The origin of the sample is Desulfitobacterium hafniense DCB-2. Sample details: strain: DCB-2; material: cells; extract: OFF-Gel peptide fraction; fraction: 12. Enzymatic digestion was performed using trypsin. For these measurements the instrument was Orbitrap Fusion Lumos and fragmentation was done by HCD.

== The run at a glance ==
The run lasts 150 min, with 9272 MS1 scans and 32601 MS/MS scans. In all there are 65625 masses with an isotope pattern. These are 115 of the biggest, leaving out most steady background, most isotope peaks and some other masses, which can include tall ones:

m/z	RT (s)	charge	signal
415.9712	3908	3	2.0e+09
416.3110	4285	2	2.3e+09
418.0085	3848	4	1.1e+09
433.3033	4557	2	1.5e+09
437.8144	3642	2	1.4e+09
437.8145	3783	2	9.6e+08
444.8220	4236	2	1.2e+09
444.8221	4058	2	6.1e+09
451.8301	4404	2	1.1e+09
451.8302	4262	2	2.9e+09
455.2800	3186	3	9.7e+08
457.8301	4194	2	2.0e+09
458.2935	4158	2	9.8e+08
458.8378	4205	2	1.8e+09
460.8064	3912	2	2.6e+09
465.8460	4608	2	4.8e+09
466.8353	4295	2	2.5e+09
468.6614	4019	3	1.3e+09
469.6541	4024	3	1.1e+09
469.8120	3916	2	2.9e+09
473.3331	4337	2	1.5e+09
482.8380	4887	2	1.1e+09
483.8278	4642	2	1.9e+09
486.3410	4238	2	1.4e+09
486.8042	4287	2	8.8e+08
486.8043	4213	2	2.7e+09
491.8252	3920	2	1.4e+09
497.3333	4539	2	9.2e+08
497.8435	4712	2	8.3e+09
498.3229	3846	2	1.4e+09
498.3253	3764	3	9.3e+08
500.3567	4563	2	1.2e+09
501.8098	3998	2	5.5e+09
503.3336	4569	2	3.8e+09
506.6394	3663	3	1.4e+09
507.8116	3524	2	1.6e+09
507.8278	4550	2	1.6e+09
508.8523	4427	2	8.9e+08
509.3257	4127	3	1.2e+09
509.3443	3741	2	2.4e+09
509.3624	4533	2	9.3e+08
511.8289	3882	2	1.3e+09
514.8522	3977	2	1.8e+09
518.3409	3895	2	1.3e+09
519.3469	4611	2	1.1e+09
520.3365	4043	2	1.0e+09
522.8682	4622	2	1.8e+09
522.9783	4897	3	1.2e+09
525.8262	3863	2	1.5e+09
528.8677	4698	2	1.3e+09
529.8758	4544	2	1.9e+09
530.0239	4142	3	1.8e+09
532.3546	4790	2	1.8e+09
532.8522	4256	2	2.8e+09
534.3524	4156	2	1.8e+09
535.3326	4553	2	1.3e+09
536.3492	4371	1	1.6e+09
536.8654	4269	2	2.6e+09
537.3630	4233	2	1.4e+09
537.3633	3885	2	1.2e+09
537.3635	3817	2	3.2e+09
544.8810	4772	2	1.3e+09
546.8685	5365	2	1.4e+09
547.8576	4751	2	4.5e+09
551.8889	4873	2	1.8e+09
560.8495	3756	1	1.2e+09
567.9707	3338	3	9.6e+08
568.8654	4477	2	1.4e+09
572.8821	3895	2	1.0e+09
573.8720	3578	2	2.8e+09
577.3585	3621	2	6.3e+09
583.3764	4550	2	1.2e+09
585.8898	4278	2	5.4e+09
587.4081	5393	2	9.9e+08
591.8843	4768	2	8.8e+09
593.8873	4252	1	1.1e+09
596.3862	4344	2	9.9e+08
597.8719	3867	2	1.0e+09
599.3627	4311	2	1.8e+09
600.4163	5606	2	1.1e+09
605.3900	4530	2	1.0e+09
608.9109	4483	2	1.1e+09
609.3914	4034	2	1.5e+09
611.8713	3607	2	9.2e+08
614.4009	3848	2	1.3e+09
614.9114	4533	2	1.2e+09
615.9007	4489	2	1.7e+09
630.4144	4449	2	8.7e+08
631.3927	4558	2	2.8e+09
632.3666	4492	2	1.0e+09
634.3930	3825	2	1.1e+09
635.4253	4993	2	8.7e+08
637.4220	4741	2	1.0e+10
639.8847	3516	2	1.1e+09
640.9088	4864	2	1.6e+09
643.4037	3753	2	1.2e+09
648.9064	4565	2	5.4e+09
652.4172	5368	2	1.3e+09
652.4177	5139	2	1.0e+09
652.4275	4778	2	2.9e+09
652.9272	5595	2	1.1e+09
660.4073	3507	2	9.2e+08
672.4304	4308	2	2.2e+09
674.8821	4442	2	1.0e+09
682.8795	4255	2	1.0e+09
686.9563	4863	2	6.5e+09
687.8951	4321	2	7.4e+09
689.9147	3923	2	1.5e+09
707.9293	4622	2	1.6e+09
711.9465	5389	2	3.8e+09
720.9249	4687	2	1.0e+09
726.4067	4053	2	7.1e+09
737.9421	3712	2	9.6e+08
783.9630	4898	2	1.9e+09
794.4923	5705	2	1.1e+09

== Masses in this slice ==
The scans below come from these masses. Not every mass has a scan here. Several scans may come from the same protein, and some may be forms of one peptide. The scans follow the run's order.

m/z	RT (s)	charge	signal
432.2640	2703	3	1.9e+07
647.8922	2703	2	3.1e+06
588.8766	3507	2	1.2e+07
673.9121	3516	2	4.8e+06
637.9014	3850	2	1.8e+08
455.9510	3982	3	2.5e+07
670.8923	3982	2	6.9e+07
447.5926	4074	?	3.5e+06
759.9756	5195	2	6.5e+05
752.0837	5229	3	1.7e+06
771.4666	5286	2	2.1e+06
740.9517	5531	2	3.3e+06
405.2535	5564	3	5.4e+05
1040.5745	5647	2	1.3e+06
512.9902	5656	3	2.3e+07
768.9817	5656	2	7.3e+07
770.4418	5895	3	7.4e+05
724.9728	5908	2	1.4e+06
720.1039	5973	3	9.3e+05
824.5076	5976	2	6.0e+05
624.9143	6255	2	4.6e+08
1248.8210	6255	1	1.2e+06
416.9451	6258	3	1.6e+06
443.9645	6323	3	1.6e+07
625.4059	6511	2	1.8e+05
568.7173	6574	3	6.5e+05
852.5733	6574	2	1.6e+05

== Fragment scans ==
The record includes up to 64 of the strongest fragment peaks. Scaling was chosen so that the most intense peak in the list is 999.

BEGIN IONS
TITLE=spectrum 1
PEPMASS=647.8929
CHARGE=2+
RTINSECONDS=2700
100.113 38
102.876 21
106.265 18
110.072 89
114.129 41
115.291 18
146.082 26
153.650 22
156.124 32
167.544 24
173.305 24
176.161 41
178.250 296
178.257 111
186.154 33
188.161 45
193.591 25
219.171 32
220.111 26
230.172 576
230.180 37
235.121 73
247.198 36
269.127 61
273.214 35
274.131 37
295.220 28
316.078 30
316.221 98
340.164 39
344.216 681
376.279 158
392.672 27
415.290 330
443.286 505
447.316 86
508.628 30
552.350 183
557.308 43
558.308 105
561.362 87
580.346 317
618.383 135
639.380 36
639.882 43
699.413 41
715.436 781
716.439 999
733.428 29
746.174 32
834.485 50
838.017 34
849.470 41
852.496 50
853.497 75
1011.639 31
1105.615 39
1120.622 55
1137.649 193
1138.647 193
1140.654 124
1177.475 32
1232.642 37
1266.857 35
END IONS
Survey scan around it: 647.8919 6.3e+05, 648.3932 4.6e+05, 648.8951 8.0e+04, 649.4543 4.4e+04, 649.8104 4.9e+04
Putative peptide: (+229.16)-NVHPGNAK(+229.16)
Reliability: confident, 99%
Source protein: Peptidase T (pepT, B8G1J0)
Annotation: {"y5+": 715.436, "b1+": 344.216, "intact tag": 230.172, "b2+": 443.286, "a2+": 415.290, "b3+": 580.346, "a3+": 552.350, "y1+": 376.279, "y4+": 618.383, "a1+": 316.221, "imm H": 110.072, "y3+": 561.362, "y2+": 447.316, "int HP": 235.121, "int PGN": 269.127, "y6+": 852.496, "precursor-NH3++ M+1": 639.882, "int PGNA": 340.164, "precursor-NH3++": 639.380}

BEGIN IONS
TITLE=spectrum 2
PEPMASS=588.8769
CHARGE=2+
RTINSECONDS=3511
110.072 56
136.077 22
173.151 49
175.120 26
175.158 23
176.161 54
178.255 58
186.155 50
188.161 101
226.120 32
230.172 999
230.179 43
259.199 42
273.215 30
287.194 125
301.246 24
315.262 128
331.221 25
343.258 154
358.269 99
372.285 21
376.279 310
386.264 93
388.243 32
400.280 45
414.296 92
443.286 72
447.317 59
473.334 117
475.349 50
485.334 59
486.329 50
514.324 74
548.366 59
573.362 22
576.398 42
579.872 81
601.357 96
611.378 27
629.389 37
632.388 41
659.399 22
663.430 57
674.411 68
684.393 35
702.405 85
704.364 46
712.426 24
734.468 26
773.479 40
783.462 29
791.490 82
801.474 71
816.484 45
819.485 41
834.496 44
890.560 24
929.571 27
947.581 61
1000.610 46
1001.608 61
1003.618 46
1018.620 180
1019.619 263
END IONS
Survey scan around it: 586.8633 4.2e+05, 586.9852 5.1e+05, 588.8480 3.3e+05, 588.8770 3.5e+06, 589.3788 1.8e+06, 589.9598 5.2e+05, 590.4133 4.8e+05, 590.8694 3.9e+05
Putative peptide: (+229.16)-GVGASTVK(+229.16)
Reliability: confident, 99%
Source protein: Major facilitator superfamily MFS_1 (Dhaf_1899, B8FQQ0)
Annotation: {"intact tag": 230.172, "y1+": 376.279, "b1+": 287.194, "a2+": 358.269, "b5+": 601.357, "b2+": 386.264, "b6+": 702.405, "y6+": 791.490, "precursor-H2O++": 579.872, "b4+": 514.324, "b3+": 443.286, "b7+": 801.474, "a6+": 674.411, "y4+": 663.430, "a4+": 486.329, "y2+": 475.349, "a1+": 259.199, "y3+": 576.398, "y6-H2O+": 773.479, "b6-H2O+": 684.393, "b7-H2O+": 783.462, "y5+": 734.468, "y7+": 890.560, "a5+": 573.362}

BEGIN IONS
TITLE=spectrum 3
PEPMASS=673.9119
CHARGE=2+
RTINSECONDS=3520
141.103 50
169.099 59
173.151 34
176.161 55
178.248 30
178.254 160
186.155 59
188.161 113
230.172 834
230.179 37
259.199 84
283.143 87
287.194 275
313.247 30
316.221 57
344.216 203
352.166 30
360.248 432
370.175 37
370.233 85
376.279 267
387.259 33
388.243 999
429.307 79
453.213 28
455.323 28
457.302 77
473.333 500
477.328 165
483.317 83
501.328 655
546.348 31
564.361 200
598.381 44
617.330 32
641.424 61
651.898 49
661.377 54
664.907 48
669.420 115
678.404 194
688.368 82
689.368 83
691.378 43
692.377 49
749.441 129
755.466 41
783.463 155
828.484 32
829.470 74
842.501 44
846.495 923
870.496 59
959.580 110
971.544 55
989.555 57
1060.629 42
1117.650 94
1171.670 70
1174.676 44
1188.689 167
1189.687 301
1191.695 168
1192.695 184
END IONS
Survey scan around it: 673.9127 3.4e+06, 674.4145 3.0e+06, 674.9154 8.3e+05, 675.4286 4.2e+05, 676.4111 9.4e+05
Putative peptide: (+229.16)-GTLPANSTK(+229.16)
Reliability: confident, 99%
Source protein: Peptidase T (pepT, B8G1J0)
Annotation: {"b2+": 388.243, "y6+": 846.495, "intact tag": 230.172, "b3+": 501.328, "a3+": 473.333, "a2+": 360.248, "b1+": 287.194, "y1+": 376.279, "y3+": 564.361, "y4+": 678.404, "y2+": 477.328, "b6+": 783.463, "y5+": 749.441, "b5+": 669.420, "y7+": 959.580, "int PAN": 283.143, "b2-H2O+": 370.233, "a1+": 259.199, "b3-H2O+": 483.317, "y6-NH3+": 829.470, "a5+": 641.424, "int PA": 169.099, "b7+": 870.496, "b8+": 971.544, "y4-NH3+": 661.377, "int PA-CO": 141.103, "precursor-H2O++": 664.907, "a7+": 842.501, "b4+": 598.381, "y8+": 1060.629, "a6+": 755.466, "int PANS": 370.175, "y6-H2O+": 828.484, "y3-H2O+": 546.348}

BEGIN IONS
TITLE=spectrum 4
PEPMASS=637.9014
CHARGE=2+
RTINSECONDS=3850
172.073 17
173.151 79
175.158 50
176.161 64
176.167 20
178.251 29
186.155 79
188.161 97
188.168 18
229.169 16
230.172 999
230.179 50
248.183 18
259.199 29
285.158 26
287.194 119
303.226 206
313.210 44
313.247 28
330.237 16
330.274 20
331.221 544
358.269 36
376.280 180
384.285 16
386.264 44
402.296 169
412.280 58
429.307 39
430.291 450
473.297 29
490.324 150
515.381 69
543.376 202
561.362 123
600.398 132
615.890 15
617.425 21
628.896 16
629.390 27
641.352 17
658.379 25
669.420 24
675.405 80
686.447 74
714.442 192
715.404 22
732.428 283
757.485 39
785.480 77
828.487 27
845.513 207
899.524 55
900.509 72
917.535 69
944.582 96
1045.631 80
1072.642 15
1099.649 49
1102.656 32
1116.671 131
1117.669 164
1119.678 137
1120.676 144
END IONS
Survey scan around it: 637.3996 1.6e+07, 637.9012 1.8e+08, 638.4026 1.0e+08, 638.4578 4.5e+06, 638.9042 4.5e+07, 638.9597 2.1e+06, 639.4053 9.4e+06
Putative peptide: (+229.16)-TVLGNANK(+229.16)
Reliability: confident, 99%
Source protein: uroporphyrinogen-III C-methyltransferase (Dhaf_3353, B8G2M1)
Annotation: {"intact tag": 230.172, "b1+": 331.221, "b2+": 430.291, "y5+": 732.428, "y6+": 845.513, "a1+": 303.226, "b3+": 543.376, "b5+": 714.442, "y1+": 376.280, "a2+": 402.296, "y2+": 490.324, "b4+": 600.398, "y3+": 561.362, "y7+": 944.582, "y4+": 675.405, "b6+": 785.480, "a5+": 686.447, "a3+": 515.381, "b2-H2O+": 412.280, "b7+": 899.524, "a6+": 757.485, "y1-H2O+": 358.269, "y2-NH3+": 473.297, "precursor-NH3++": 629.390, "y6-NH3+": 828.487, "int LGN": 285.158, "y4-NH3+": 658.379, "y5-NH3+": 715.404, "int GN": 172.073, "precursor-H2O++": 628.896}

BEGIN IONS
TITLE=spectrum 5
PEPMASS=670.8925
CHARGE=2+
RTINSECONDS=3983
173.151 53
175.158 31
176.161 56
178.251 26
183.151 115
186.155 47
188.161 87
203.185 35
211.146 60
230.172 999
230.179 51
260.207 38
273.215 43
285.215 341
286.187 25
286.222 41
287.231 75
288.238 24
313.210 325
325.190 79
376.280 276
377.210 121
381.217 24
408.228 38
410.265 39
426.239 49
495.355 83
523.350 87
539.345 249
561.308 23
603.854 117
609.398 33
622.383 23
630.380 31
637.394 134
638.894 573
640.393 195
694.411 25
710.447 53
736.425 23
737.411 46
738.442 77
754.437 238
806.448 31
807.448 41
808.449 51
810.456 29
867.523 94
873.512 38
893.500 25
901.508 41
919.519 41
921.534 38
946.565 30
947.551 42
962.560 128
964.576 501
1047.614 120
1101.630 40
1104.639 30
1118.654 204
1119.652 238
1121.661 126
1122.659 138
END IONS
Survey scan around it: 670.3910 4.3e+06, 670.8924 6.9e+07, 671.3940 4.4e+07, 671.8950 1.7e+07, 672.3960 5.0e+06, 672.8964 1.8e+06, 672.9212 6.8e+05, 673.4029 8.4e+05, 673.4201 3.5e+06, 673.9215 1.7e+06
Putative peptide: (+229.16)-M(+15.99)PLNTYK(+229.16)
Reliability: confident, 98%
Source protein: DNA gyrase subunit A (gyrA, B8FXX1)
Annotation: {"intact tag": 230.172, "precursor-CH4SO++": 638.894, "y6+": 964.576, "y1+": 376.280, "y2+": 539.345, "y4+": 754.437, "y3+": 640.393, "b4-CH4SO+": 637.394, "b1+": 377.210, "y5+": 867.523, "b3-CH4SO+": 523.350, "int PLN": 325.190, "b5-CH4SO+": 738.442, "int PLNT": 426.239, "y4-NH3+": 737.411, "y6-NH3+": 947.551, "b6-CH4SO+": 901.508, "b2-CH4SO+": 410.265, "y6-H2O+": 946.565, "y3-H2O+": 622.383, "y4-H2O+": 736.425}

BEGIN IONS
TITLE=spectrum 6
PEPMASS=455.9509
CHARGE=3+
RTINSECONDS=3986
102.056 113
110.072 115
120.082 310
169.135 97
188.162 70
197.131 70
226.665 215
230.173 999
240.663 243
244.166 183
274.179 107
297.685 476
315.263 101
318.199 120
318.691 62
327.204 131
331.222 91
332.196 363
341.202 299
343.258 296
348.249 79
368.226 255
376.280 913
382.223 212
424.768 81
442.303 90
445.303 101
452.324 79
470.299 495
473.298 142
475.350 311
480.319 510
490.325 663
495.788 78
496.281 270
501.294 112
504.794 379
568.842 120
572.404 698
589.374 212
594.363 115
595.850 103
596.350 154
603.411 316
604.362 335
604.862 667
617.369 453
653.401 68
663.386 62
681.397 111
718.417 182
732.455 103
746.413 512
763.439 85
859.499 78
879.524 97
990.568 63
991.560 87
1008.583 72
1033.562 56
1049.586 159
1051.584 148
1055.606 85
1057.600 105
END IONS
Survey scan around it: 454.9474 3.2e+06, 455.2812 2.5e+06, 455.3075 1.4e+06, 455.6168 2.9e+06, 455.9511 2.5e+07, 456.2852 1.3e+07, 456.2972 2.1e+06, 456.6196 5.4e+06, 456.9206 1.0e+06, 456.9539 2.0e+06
Putative peptide: (+229.16)-TRFELNK(+229.16)
Reliability: confident, 99%
Source protein: DNA gyrase subunit A (gyrA, B8FXX1)
Annotation: {"intact tag": 230.173, "y1+": 376.280, "y2+": 490.325, "b4-NH3+": 746.413, "b2-NH3+": 470.299, "b3-NH3+": 617.369, "y3+": 603.411, "imm F": 120.082, "b4++": 382.223, "b2++": 244.166, "y2-NH3+": 473.298, "imm E": 102.056, "y4+": 732.455, "y5+": 879.524, "b1+": 331.222, "b4+": 763.439, "b6++": 495.788, "b5-NH3+": 859.499, "b6+": 990.568}

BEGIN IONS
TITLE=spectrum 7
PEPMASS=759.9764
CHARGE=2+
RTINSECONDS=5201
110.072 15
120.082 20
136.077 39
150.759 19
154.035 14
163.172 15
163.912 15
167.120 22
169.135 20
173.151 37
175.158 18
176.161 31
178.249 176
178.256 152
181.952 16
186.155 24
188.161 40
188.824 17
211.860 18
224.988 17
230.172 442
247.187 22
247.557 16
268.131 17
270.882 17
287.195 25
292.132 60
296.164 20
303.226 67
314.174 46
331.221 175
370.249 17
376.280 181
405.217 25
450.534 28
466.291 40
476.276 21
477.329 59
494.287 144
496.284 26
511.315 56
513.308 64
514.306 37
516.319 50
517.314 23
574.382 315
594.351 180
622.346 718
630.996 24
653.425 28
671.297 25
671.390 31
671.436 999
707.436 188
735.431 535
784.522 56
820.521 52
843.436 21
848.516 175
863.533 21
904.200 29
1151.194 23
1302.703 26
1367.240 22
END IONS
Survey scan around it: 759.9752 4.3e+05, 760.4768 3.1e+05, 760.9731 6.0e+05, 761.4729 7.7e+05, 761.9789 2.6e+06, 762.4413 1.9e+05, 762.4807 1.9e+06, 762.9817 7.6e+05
Putative peptide: (+229.16)-TYQLIPPTK(+229.16)
Reliability: confident, 99%
Source protein: Stage 0 sporulation protein A homolog (Dhaf_4304, B8FUN9)
Annotation: {"y4+": 671.436, "b3+": 622.346, "b4+": 735.431, "intact tag": 230.172, "y3+": 574.382, "a4+": 707.436, "y1+": 376.280, "a3+": 594.351, "b5+": 848.516, "b1+": 331.221, "b2+": 494.287, "a1+": 303.226, "int YQ": 292.132, "y2+": 477.329, "y5+": 784.522, "a5+": 820.521, "a2+": 466.291, "imm Y": 136.077, "y4-H2O+": 653.425, "int YQL": 405.217, "b2-H2O+": 476.276, "int PPT": 296.164}

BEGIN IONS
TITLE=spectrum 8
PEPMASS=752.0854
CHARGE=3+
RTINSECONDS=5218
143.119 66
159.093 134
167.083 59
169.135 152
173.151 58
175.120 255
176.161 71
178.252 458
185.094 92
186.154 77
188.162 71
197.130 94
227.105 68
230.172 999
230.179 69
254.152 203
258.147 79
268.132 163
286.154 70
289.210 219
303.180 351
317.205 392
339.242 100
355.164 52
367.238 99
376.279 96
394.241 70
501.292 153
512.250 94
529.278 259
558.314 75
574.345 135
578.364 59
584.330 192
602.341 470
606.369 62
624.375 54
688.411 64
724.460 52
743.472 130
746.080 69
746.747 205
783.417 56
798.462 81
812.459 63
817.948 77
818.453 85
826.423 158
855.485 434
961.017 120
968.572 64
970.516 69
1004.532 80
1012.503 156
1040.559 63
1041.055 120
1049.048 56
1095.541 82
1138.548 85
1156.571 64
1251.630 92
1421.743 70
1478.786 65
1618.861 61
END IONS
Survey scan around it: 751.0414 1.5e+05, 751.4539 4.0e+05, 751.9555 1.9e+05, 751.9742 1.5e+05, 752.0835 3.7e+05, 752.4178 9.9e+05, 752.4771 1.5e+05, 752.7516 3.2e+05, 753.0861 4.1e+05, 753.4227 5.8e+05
Putative peptide: (+229.16)-SPSTPVGIIQW(+15.99)GTRPEQR
Reliability: unlikely, 30%
Source protein: uroporphyrinogen-III C-methyltransferase (Dhaf_3353, B8G2M1), if the peptide is right
Annotation: {"intact tag": 230.172, "b4+": 602.341, "b7+": 855.485, "b1+": 317.205, "y2+": 303.180, "y4+": 529.278, "y1+": 175.120, "a1+": 289.210, "int PVG": 254.152, "b4-H2O+": 584.330, "y7-NH3+": 826.423, "b3+": 501.292, "int PV-CO": 169.135, "a4+": 574.345, "imm W": 159.093, "y17-NH3++": 961.017, "b17++ M+1": 1041.055, "int PVGI": 367.238, "y4-NH3+": 512.250, "int PV": 197.130, "int PS": 185.094, "y14-H2O++ M+1": 818.453, "b6+": 798.462, "y14-H2O++": 817.948, "y2-NH3+": 286.154, "precursor-H2O+++": 746.080, "int PE": 227.105, "y9-NH3+": 1156.571, "b8+": 968.572, "b17++": 1040.559, "int PS-H2O": 167.083, "int PEQ": 355.164}

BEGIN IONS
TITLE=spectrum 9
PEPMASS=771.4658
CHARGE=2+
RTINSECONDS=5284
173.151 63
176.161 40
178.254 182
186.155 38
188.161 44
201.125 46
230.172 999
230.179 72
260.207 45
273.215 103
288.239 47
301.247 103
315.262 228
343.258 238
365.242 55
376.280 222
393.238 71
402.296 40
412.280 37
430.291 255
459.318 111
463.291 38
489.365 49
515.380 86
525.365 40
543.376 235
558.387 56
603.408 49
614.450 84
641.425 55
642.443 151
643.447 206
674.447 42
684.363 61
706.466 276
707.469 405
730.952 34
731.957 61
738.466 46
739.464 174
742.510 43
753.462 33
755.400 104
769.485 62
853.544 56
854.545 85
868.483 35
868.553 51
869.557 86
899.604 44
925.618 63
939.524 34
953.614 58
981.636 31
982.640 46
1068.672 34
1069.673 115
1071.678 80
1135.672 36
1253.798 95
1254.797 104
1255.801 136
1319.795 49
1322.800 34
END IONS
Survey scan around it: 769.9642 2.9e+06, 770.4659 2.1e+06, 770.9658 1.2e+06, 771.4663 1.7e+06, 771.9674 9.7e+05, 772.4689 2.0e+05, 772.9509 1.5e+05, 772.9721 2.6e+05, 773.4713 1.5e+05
Putative peptide: (+229.16)-YYGAAIANIK(+229.16)
Reliability: probable, 90%
Source protein: ABC transporter related (Dhaf_2848, B8FXF2)
Annotation: {"intact tag": 230.172, "y1+": 376.280, "b5+": 755.400, "b1+": 393.238, "b4+": 684.363, "a1+": 365.242, "y2+": 489.365, "y3+": 603.408, "y4+": 674.447, "b6+": 868.483, "b7+": 939.524}

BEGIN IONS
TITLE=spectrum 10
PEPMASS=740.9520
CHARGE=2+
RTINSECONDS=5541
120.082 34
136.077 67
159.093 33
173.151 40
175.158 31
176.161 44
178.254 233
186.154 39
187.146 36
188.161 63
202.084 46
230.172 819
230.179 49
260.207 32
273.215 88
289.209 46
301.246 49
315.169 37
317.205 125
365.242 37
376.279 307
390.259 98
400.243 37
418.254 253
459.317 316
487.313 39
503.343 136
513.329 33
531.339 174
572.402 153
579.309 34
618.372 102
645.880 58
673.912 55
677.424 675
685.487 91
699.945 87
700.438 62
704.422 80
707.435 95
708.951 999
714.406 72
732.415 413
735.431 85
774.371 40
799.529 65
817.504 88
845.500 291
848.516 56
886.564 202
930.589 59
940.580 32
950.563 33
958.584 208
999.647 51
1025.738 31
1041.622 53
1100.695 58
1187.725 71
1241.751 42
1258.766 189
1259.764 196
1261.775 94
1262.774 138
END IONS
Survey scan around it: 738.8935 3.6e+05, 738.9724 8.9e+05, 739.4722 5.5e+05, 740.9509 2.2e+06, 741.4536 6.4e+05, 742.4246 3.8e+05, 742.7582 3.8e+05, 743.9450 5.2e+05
Putative peptide: (+229.16)-STISNLLM(+15.99)K(+229.16)
Reliability: confident, 99%
Source protein: ABC transporter related (Dhaf_2848, B8FXF2)
Annotation: {"precursor-CH4SO++": 708.951, "intact tag": 230.172, "b5+": 732.415, "y2-CH4SO+": 459.317, "y1+": 376.279, "b6+": 845.500, "b2+": 418.254, "b7+": 958.584, "y6-CH4SO+": 886.564, "b3+": 531.339, "y3-CH4SO+": 572.402, "a3+": 503.343, "b1+": 317.205, "b4+": 618.372, "a2+": 390.259, "y4-CH4SO+": 685.487, "a6+": 817.504, "a5+": 704.422, "b5-H2O+": 714.406, "y5-CH4SO+": 799.529, "a7+": 930.589, "y8-CH4SO+": 1100.695, "b8-CH4SO+": 1041.622, "y7-CH4SO+": 999.647, "a1+": 289.209, "b2-H2O+": 400.243, "int ISN": 315.169, "y6+": 950.563, "b3-H2O+": 513.329, "b7-H2O+": 940.580}

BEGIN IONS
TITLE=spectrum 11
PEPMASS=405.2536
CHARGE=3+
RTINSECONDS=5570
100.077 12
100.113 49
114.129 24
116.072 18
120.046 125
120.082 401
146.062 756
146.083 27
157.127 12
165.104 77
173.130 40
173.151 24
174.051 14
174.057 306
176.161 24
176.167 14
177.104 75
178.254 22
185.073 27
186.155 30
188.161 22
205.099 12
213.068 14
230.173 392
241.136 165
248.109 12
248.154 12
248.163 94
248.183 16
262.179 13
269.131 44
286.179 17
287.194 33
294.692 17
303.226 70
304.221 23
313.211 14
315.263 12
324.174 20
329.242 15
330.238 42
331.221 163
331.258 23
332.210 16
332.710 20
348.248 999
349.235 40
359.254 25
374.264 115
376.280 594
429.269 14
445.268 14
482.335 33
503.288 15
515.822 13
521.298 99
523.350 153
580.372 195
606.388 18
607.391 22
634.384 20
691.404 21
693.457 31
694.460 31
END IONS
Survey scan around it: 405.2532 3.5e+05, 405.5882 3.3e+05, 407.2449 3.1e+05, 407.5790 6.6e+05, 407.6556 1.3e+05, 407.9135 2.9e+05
Putative peptide: (+229.16)-GTVFGFK(+229.16)
Reliability: unlikely, 30%
Source protein: Major facilitator superfamily MFS_1 (Dhaf_1899, B8FQQ0), if the peptide is right
Annotation: {"y1+": 376.280, "imm F": 120.082, "intact tag": 230.173, "y3+": 580.372, "y2+": 523.350, "b1+": 287.194, "y1-NH3+": 359.254, "b5+": 691.404, "b4+": 634.384, "a4+": 606.388, "y2++": 262.179}

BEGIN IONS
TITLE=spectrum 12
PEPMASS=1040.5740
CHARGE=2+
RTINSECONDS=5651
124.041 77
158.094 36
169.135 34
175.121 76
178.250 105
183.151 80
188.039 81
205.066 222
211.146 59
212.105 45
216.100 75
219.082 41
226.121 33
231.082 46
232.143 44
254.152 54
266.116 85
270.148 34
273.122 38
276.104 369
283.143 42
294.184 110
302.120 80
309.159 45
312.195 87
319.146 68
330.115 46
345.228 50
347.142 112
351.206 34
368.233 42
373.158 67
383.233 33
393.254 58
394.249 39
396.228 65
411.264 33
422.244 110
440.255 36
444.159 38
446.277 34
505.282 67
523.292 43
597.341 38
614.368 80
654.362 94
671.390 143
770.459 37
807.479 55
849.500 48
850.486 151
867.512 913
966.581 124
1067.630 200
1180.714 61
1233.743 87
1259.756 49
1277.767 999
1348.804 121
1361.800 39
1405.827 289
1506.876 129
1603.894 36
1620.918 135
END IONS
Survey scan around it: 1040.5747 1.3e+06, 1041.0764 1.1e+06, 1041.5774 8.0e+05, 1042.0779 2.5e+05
Putative peptide: GM(+15.99)AALNTGAPITVPVGPATLGR
Reliability: confident, 99%
Source protein: ATP synthase subunit beta (atpD, B8FZ34)
Annotation: {"y13+": 1277.767, "y9+": 867.512, "b3+": 276.104, "y15+": 1405.827, "b2+": 205.066, "y11+": 1067.630, "y9-NH3+": 850.486, "y7+": 671.390, "y17+": 1620.918, "y16+": 1506.876, "y10+": 966.581, "y14+": 1348.804, "b4+": 347.142, "int PVGPA": 422.244, "int PIT-H2O": 294.184, "y7-NH3+": 654.362, "int PIT": 312.195, "y6+": 614.368, "int PI-CO": 183.151, "y1+": 175.121, "int NT": 216.100, "a4+": 319.146, "b5-CH4SO+": 396.228, "y12+": 1180.714, "int PI": 211.146, "int PVG": 254.152, "y3+": 345.228, "y13-H2O+": 1259.756, "y9-H2O+": 849.500, "b3-CH4SO+": 212.105, "y2+": 232.143, "int PVGPAT": 523.292, "b4-CH4SO+": 283.143, "int M(+15.99)A": 219.082, "y6-NH3+": 597.341, "int NTG": 273.122, "y8+": 770.459, "y1-NH3+": 158.094, "int PATLG": 440.255, "y17-NH3+": 1603.894, "int PAT": 270.148, "int PVGP": 351.206, "y4+": 446.277, "int GAP": 226.121, "int APIT": 383.233, "int PITV": 411.264}

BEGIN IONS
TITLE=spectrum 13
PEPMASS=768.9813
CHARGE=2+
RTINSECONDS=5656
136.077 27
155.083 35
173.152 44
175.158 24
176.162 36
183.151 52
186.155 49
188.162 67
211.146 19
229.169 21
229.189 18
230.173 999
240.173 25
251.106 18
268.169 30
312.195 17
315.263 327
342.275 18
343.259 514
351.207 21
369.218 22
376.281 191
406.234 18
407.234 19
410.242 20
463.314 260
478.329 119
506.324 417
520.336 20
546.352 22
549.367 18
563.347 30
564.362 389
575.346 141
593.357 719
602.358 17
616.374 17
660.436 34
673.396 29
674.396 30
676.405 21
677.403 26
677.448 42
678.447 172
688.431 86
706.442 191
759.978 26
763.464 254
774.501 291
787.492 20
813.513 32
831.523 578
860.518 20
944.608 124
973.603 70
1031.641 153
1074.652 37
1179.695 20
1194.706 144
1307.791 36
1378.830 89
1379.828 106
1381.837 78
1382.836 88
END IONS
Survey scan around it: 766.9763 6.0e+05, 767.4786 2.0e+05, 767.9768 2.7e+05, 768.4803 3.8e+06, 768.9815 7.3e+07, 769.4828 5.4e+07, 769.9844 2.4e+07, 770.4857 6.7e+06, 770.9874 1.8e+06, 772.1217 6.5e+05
Putative peptide: (+229.16)-LYSIGPITSK(+229.16)
Reliability: confident, 99%
Source protein: uroporphyrinogen-III C-methyltransferase (Dhaf_3353, B8G2M1)
Annotation: {"intact tag": 230.173, "b3+": 593.357, "y6+": 831.523, "b1+": 343.259, "b2+": 506.324, "y3+": 564.362, "a1+": 315.263, "y5+": 774.501, "y2+": 463.314, "b5+": 763.464, "b4+": 706.442, "y1+": 376.281, "a4+": 678.447, "y8+": 1031.641, "y9+": 1194.706, "b3-H2O+": 575.346, "y7+": 944.608, "a2+": 478.329, "b4-H2O+": 688.431, "b7+": 973.603, "int PI-CO": 183.151, "y4+": 677.448, "b8+": 1074.652, "int GP": 155.083, "y6-H2O+": 813.513, "int IGP": 268.169, "imm Y": 136.077, "precursor-H2O++": 759.978, "int GPIT": 369.218, "y3-H2O+": 546.352, "b6+": 860.518, "int PI": 211.146, "int YS": 251.106, "int PIT": 312.195}

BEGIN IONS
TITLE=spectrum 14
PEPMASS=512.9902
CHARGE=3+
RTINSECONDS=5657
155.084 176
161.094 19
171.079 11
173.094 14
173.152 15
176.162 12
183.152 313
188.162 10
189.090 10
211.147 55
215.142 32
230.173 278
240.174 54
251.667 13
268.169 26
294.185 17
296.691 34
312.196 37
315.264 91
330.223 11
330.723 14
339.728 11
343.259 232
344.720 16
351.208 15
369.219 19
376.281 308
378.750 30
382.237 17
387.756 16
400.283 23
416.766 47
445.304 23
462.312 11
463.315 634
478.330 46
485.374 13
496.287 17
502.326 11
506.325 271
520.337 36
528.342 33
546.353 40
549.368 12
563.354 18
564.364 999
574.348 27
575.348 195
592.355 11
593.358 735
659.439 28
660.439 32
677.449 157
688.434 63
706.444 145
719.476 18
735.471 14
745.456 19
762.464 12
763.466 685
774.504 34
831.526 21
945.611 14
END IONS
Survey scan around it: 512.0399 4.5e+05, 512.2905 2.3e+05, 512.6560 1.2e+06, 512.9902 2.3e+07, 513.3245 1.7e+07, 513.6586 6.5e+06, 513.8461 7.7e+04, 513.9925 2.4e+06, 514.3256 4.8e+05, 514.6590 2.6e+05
The same neutral mass as scan 13, at another charge and at about the same time. The peaks in common include scan 13's b4+, b5+, y1+, y2+, y3+, y4+, y5+ and y6+.
Putative peptide: (+229.16)-LYSIGPITSK(+229.16)
Reliability: confident, 99%
Source protein: uroporphyrinogen-III C-methyltransferase (Dhaf_3353, B8G2M1)
Annotation: {"y3+": 564.364, "b3+": 593.358, "b5+": 763.466, "y2+": 463.315, "int PI-CO": 183.152, "y1+": 376.281, "intact tag": 230.173, "b2+": 506.325, "b1+": 343.259, "b3-H2O+": 575.348, "int GP": 155.084, "y4+": 677.449, "b4+": 706.444, "a1+": 315.264, "b4-H2O+": 688.434, "int PI": 211.147, "a2+": 478.330, "y3-H2O+": 546.353, "int PIT": 312.196, "y5+": 774.504, "int IT": 215.142, "y5-H2O++": 378.750, "y4-H2O+": 659.439, "int IGP": 268.169, "y2-H2O+": 445.304, "y6+": 831.526, "int GPIT": 369.219, "b5-H2O+": 745.456, "int TS-CO": 161.094, "int PIT-H2O": 294.185, "y5++": 387.756, "a5+": 735.471, "y4-H2O++": 330.223, "int TS-H2O": 171.079, "int TS": 189.090}

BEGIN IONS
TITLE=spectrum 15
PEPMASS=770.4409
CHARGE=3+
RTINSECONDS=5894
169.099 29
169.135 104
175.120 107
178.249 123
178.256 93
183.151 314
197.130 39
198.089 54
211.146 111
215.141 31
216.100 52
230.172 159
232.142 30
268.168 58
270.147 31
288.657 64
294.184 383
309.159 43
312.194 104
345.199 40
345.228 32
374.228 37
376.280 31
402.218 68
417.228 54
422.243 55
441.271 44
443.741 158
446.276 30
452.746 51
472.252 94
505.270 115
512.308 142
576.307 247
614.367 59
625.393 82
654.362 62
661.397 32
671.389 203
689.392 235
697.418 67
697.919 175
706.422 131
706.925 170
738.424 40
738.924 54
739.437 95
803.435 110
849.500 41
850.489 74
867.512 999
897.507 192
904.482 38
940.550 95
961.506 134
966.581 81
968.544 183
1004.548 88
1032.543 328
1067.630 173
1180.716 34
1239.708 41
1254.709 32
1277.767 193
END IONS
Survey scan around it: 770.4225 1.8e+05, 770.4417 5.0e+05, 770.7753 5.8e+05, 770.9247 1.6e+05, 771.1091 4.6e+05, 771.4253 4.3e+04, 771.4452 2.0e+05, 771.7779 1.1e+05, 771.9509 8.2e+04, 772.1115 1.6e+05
Compared with scan 12, this peptide measures about 229.17 Da heavier. Recurring here: that scan's y4+, y6+, y7+, y9+, y10+, y11+, y12+ and y13+. Shifted by that mass: that scan's b3+ to 505.270, b4+ to 576.307.
Putative peptide: (+229.16)-GM(+15.99)AALNTGAPITVPVGPATLGR
Reliability: confident, 99%
Source protein: ATP synthase subunit beta (atpD, B8FZ34)
Annotation: {"y9+": 867.512, "int PIT-H2O": 294.184, "b9+": 1032.543, "int PI-CO": 183.151, "b4+": 576.307, "b5+": 689.392, "y7+": 671.389, "y13+": 1277.767, "b8-CH4SO+": 897.507, "b9-CH4SO+": 968.544, "y11+": 1067.630, "intact tag": 230.172, "b4-CH4SO+": 512.308, "b8+": 961.506, "b3+": 505.270, "int PI": 211.146, "b6+": 803.435, "y1+": 175.120, "int PIT": 312.194, "int VP-CO": 169.135, "b6-CH4SO+": 739.437, "a9+": 1004.548, "b5-CH4SO+": 625.393, "y10+": 966.581, "y9-NH3+": 850.489, "y7-NH3+": 654.362, "y6+": 614.367, "int PVGPA": 422.243, "int NT-H2O": 198.089, "int NT": 216.100, "b3-CH4SO+": 441.271, "y9-H2O+": 849.500, "int VP": 197.130, "b7+": 904.482, "y12+": 1180.716, "y3+": 345.228, "a5+": 661.397, "int PAT": 270.147, "int IT": 215.141, "y4+": 446.276, "y2+": 232.142, "int AP": 169.099}

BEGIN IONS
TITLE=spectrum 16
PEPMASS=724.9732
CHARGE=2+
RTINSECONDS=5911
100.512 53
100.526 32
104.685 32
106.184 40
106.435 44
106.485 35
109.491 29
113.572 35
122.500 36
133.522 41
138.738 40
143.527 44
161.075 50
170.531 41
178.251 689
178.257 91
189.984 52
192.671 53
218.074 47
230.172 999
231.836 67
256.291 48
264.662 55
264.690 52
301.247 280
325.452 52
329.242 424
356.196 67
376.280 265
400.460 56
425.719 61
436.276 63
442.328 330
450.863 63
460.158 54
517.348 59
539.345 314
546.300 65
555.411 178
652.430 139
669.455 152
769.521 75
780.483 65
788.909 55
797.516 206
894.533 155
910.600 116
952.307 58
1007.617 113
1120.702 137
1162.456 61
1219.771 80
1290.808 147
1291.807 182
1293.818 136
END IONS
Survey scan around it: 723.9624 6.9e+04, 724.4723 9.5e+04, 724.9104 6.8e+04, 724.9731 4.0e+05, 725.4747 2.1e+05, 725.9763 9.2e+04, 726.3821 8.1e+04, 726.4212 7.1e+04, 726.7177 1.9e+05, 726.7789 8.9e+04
Putative peptide: (+229.16)-VLLNQLYK(+229.16)
Reliability: confident, 99%
Source protein: DNA gyrase subunit A (gyrA, B8FXX1)
Annotation: {"intact tag": 230.172, "b1+": 329.242, "b2+": 442.328, "y2+": 539.345, "a1+": 301.247, "y1+": 376.280, "b5+": 797.516, "b3+": 555.411, "y5+": 894.533, "b4+": 669.455, "y3+": 652.430, "y7+": 1120.702, "b6+": 910.600, "y6+": 1007.617, "a5+": 769.521, "int LNQ": 356.196, "y4+": 780.483}

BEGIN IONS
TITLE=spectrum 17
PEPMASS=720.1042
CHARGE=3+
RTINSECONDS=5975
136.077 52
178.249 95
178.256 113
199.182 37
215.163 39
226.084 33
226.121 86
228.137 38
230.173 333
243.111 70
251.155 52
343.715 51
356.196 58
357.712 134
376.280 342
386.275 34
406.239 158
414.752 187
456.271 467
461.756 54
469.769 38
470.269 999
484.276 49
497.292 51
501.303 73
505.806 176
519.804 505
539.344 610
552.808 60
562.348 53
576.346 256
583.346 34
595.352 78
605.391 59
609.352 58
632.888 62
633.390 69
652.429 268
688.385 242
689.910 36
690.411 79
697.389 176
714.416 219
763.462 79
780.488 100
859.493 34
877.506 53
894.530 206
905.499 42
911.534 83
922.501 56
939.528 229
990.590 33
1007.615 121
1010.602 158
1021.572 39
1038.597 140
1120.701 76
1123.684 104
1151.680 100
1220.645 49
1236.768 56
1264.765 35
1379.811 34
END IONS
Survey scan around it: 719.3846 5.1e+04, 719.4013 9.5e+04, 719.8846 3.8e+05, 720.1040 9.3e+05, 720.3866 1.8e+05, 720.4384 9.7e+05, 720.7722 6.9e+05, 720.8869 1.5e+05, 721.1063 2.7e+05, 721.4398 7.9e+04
Relative to scan 16, this peptide measures about 709.36 Da heavier. Recurring here: scan 16's y1+, y2+, y3+, y4+, y5+, y6+ and y7+. Moved by the same mass: that scan's b1+ to 1038.597 (b7+ here), b2+ to 1151.680 (b8+ here), b3+ to 1264.765 (b9+ here).
Putative peptide: (+229.16)-RDVNPQVLLNQLYK(+229.16)
Reliability: confident, 99%
Source protein: DNA gyrase subunit A (gyrA, B8FXX1)
Annotation: {"b6++": 470.269, "y2+": 539.344, "b7++": 519.804, "y1+": 376.280, "intact tag": 230.173, "y3+": 652.429, "b8++": 576.346, "b6+": 939.528, "b4+": 714.416, "y5+": 894.530, "b4-NH3+": 697.389, "b5++": 406.239, "a7+": 1010.602, "b7+": 1038.597, "b4++": 357.712, "y6+": 1007.615, "a8+": 1123.684, "y4+": 780.488, "b8+": 1151.680, "int PQ": 226.121, "a6+": 911.534, "y4-NH3+": 763.462, "y7+": 1120.701, "b2+": 501.303, "int NQ": 243.111, "b9++ M+1": 633.390, "b9++": 632.888, "int LNQ": 356.196, "a9+": 1236.768, "b6-NH3+": 922.501, "b6-NH3++": 461.756, "y5-NH3+": 877.506, "imm Y": 136.077, "b2++": 251.155, "b2-NH3+": 484.276, "b7-NH3+": 1021.572, "int QV": 228.137, "b10++": 689.910, "b9+": 1264.765, "b3-NH3+": 583.346, "b1+": 386.275, "y6-NH3+": 990.590}

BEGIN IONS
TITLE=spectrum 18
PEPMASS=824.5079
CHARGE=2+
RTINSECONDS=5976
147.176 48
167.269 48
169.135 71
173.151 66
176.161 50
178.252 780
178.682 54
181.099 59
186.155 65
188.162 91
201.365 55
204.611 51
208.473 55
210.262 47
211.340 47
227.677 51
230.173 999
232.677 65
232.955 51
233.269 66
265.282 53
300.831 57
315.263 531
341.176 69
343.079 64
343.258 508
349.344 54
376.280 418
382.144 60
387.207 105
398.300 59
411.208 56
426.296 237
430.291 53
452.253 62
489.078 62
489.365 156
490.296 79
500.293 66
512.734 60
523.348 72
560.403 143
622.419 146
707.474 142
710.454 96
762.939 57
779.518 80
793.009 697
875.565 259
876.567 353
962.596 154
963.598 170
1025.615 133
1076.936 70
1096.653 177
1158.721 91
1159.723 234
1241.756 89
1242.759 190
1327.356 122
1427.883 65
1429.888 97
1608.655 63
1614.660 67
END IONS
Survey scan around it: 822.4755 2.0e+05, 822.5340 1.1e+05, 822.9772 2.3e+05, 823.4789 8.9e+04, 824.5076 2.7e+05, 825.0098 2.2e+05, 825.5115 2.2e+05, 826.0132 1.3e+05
Putative peptide: (+229.16)-IM(+15.99)PVSPAFAIK(+229.16)
Reliability: confident, 99%
Source protein: acetyl-CoA C-acetyltransferase (Dhaf_0602, B8FV22)
Annotation: {"intact tag": 230.173, "a1+": 315.263, "b1+": 343.258, "y1+": 376.280, "y6+": 875.565, "b2-CH4SO+": 426.296, "y7+ M+1": 963.598, "y2+": 489.365, "y7+": 962.596, "b4-CH4SO+": 622.419, "y3+": 560.403, "y4+": 707.474, "int PAFA": 387.207, "y9+": 1158.721, "y10-CH4SO+": 1241.756, "b2+": 490.296, "b3-CH4SO+": 523.348, "int PAFAI": 500.293, "int PVSPA": 452.253}

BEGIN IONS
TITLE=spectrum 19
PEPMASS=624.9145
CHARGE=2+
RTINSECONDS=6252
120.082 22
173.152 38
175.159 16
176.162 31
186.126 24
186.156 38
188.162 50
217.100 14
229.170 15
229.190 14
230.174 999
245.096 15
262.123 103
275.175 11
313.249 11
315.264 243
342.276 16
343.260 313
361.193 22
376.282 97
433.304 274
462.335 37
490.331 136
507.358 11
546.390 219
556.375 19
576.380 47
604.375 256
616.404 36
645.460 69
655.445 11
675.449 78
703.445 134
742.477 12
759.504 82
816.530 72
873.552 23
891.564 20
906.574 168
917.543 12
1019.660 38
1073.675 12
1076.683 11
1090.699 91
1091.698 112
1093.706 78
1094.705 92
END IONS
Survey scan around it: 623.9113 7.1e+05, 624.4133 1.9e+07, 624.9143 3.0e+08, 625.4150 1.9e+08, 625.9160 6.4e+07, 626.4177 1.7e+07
Putative peptide: (+229.16)-IFNVLGK(+229.16)
Reliability: confident, 99%
Source protein: ATP synthase subunit beta (atpD, B8FZ34)
Annotation: {"intact tag": 230.174, "b1+": 343.260, "y2+": 433.304, "b3+": 604.375, "a1+": 315.264, "y3+": 546.390, "y6+": 906.574, "b2+": 490.331, "b4+": 703.445, "int FN": 262.123, "y1+": 376.282, "y5+": 759.504, "a4+": 675.449, "b5+": 816.530, "y4+": 645.460, "a3+": 576.380, "a2+": 462.335, "precursor-NH3++": 616.404, "b6+": 873.552, "int FNV": 361.193, "imm F": 120.082, "y5-NH3+": 742.477}

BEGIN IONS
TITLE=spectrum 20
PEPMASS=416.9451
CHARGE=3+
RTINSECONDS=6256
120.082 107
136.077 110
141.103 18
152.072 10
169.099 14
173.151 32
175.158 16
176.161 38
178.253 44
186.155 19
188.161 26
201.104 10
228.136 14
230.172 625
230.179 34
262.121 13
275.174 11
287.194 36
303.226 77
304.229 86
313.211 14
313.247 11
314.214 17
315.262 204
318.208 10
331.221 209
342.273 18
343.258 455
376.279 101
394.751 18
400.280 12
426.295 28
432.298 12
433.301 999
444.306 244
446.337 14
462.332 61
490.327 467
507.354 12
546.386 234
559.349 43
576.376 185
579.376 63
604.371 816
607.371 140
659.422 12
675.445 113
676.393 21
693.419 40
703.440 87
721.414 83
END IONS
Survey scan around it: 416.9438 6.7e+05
The same neutral mass as scan 19, at another charge and at about the same time. The peaks in common include that scan's b1+, b2+, b3+, b4+, y1+, y2+ and y3+.
Putative peptide: (+229.16)-IFNVLGK(+229.16)
Reliability: confident, 98%
Source protein: ATP synthase subunit beta (atpD, B8FZ34)
Annotation: {"y2+": 433.301, "b3+": 604.371, "intact tag": 230.172, "b2+": 490.327, "b1+": 343.258, "y3+": 546.386, "a1+": 315.262, "a3+": 576.376, "a4+": 675.445, "imm F": 120.082, "y1+": 376.279, "b4+": 703.440, "a2+": 462.332, "int FN": 262.121}

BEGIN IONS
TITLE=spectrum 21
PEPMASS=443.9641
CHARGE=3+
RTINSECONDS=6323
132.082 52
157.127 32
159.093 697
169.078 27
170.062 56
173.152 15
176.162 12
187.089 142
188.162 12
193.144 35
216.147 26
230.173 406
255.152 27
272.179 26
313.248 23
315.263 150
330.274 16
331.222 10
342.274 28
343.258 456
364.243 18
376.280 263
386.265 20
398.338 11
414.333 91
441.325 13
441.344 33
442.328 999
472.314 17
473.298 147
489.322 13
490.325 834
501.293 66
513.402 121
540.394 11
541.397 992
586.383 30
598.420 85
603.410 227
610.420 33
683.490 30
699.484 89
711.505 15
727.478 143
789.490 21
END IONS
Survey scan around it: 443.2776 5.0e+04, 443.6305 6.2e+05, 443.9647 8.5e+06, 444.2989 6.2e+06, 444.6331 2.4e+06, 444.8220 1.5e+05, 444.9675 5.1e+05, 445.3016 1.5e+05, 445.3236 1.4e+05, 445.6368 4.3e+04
Putative peptide: (+229.16)-IDRLLNK(+229.16)
Reliability: likely, 65%
Source protein: Stage 0 sporulation protein A homolog (Dhaf_4304, B8FUN9), if the peptide is right
Annotation: {"y2+": 490.325, "b1+": 343.258, "intact tag": 230.173, "y1+": 376.280, "y3+": 603.410, "a1+": 315.263, "y2-NH3+": 473.298, "b4+": 727.478, "a4+": 699.484, "b4++": 364.243, "y2-H2O+": 472.314}

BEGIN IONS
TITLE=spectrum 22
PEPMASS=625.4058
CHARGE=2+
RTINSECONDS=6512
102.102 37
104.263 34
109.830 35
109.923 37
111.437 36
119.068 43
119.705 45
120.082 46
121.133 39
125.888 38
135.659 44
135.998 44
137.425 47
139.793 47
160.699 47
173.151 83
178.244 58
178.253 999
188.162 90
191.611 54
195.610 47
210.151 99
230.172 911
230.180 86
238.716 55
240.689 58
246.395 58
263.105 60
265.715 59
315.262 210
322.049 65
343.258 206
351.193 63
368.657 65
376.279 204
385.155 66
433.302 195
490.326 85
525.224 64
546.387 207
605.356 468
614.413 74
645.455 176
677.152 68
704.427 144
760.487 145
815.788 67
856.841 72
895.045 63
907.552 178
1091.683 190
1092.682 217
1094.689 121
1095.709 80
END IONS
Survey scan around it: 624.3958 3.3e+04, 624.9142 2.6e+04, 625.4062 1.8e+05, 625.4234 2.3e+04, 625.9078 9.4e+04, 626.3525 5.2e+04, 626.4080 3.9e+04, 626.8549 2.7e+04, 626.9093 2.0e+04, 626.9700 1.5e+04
Compared with scan 19, the neutral mass is about 0.98 Da heavier. Recurring here: scan 19's b1+, b2+, y1+, y2+, y3+ and y4+. Moved by the same mass: that scan's b3+ to 605.356, b4+ to 704.427, y5+ to 760.487, y6+ to 907.552.
Putative peptide: (+229.16)-IFN(+0.98)VLGK(+229.16)
Reliability: confident, 99%
Source protein: ATP synthase subunit beta (atpD, B8FZ34)
Annotation: {"intact tag": 230.172, "b3+": 605.356, "a1+": 315.262, "y3+": 546.387, "b1+": 343.258, "y1+": 376.279, "y2+": 433.302, "y6+": 907.552, "y4+": 645.455, "y5+": 760.487, "b4+": 704.427, "b2+": 490.326, "imm F": 120.082}

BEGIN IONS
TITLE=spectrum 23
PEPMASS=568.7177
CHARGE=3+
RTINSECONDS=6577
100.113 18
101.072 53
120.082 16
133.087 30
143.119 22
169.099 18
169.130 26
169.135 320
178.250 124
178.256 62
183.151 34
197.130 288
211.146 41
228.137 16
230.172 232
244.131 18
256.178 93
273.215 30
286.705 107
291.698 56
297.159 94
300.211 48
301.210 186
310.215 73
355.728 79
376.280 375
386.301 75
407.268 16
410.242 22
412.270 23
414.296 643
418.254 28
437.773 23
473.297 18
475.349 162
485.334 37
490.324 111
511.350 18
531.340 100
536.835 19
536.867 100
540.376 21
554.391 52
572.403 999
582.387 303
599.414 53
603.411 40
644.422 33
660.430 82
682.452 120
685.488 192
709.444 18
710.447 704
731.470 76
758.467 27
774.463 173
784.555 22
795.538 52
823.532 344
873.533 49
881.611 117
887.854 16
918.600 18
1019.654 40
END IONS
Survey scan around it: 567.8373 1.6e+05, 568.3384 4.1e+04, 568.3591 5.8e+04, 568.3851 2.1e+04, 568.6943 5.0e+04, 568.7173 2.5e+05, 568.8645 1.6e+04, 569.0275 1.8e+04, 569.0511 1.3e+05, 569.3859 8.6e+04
Putative peptide: (+229.16)-AIPAQLPVLPVK(+229.16)
Reliability: confident, 99%
Source protein: Tyrosine--tRNA ligase (tyrS, B8FP71)
Annotation: {"y3+": 572.403, "b5+": 710.447, "b2+": 414.296, "y1+": 376.280, "b6+": 823.532, "int PV-CO": 169.135, "b4+": 582.387, "int PV": 197.130, "intact tag": 230.172, "y4+": 685.488, "b1+": 301.210, "y2+": 475.349, "a5+": 682.452, "y6+": 881.611, "y3++": 286.705, "int PAQ": 297.159, "a2+": 386.301, "int LPV": 310.215, "imm Q": 101.072, "a6+": 795.538, "y3-H2O+": 554.391, "int IP": 211.146, "b8+": 1019.654, "int IP-CO": 183.151, "a1+": 273.215, "y5+": 784.555, "int IPAQ": 410.242, "b3+": 511.350, "int PA": 169.099, "int PVLP": 407.268}

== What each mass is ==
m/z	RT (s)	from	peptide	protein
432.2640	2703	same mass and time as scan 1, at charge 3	(+229.16)-NVHPGNAK(+229.16)	pepT
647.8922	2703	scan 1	(+229.16)-NVHPGNAK(+229.16)	pepT
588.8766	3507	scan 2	(+229.16)-GVGASTVK(+229.16)	Major facilitator superfamily MFS_1 (B8FQQ0)
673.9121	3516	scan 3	(+229.16)-GTLPANSTK(+229.16)	pepT
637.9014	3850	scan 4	(+229.16)-TVLGNANK(+229.16)	uroporphyrinogen-III C-methyltransferase (B8G2M1)
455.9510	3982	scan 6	(+229.16)-TRFELNK(+229.16)	gyrA
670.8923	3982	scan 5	(+229.16)-M(+15.99)PLNTYK(+229.16)	gyrA
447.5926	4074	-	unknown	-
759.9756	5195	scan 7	(+229.16)-TYQLIPPTK(+229.16)	Stage 0 sporulation protein A homolog (B8FUN9)
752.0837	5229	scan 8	(+229.16)-SPSTPVGIIQW(+15.99)GTRPEQR (only a guess)	uroporphyrinogen-III C-methyltransferase (B8G2M1), if the peptide is right
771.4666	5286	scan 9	(+229.16)-YYGAAIANIK(+229.16)	ABC transporter related (B8FXF2)
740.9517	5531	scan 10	(+229.16)-STISNLLM(+15.99)K(+229.16)	ABC transporter related (B8FXF2)
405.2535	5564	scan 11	(+229.16)-GTVFGFK(+229.16) (only a guess)	Major facilitator superfamily MFS_1 (B8FQQ0), if the peptide is right
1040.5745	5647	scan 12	GM(+15.99)AALNTGAPITVPVGPATLGR	atpD
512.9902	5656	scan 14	(+229.16)-LYSIGPITSK(+229.16)	uroporphyrinogen-III C-methyltransferase (B8G2M1)
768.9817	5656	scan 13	(+229.16)-LYSIGPITSK(+229.16)	uroporphyrinogen-III C-methyltransferase (B8G2M1)
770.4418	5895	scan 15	(+229.16)-GM(+15.99)AALNTGAPITVPVGPATLGR	atpD
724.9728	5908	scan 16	(+229.16)-VLLNQLYK(+229.16)	gyrA
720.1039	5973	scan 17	(+229.16)-RDVNPQVLLNQLYK(+229.16)	gyrA
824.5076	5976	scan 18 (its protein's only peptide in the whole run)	(+229.16)-IM(+15.99)PVSPAFAIK(+229.16)	acetyl-CoA C-acetyltransferase (B8FV22) (rests on one peptide)
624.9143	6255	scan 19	(+229.16)-IFNVLGK(+229.16)	atpD
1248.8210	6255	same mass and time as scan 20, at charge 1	(+229.16)-IFNVLGK(+229.16)	atpD
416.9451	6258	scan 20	(+229.16)-IFNVLGK(+229.16)	atpD
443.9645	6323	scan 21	(+229.16)-IDRLLNK(+229.16) (uncertain)	Stage 0 sporulation protein A homolog (B8FUN9), if the peptide is right
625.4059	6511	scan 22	(+229.16)-IFN(+0.98)VLGK(+229.16)	atpD
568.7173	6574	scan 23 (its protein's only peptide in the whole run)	(+229.16)-AIPAQLPVLPVK(+229.16)	tyrS (rests on one peptide)
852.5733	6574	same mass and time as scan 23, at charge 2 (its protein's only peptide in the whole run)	(+229.16)-AIPAQLPVLPVK(+229.16)	tyrS (rests on one peptide)

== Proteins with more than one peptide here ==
- Scans 1 and 3: 2 peptides of Peptidase T (pepT, B8G1J0). These scans cover residues 59-67 and 222-229 of its 410 residues.
- Scans 4, 13 and 14: 2 peptides of uroporphyrinogen-III C-methyltransferase (Dhaf_3353, B8G2M1). These scans cover residues 415-422 and 464-473 of its 504 residues. Scan 8 may belong here too.
- Scans 5, 6, 16 and 17: 4 peptides of DNA gyrase subunit A (gyrA, B8FXX1). These scans cover residues 311-324, 368-374 and 520-526 of its 828 residues.
- Scans 9 and 10: 2 peptides of ABC transporter related (Dhaf_2848, B8FXF2). These scans cover residues 248-257 and 404-412 of its 606 residues.
- Scans 12, 15, 19, 20 and 22: 2 peptides of ATP synthase subunit beta (atpD, B8FZ34). These scans cover residues 68-96 of its 465 residues.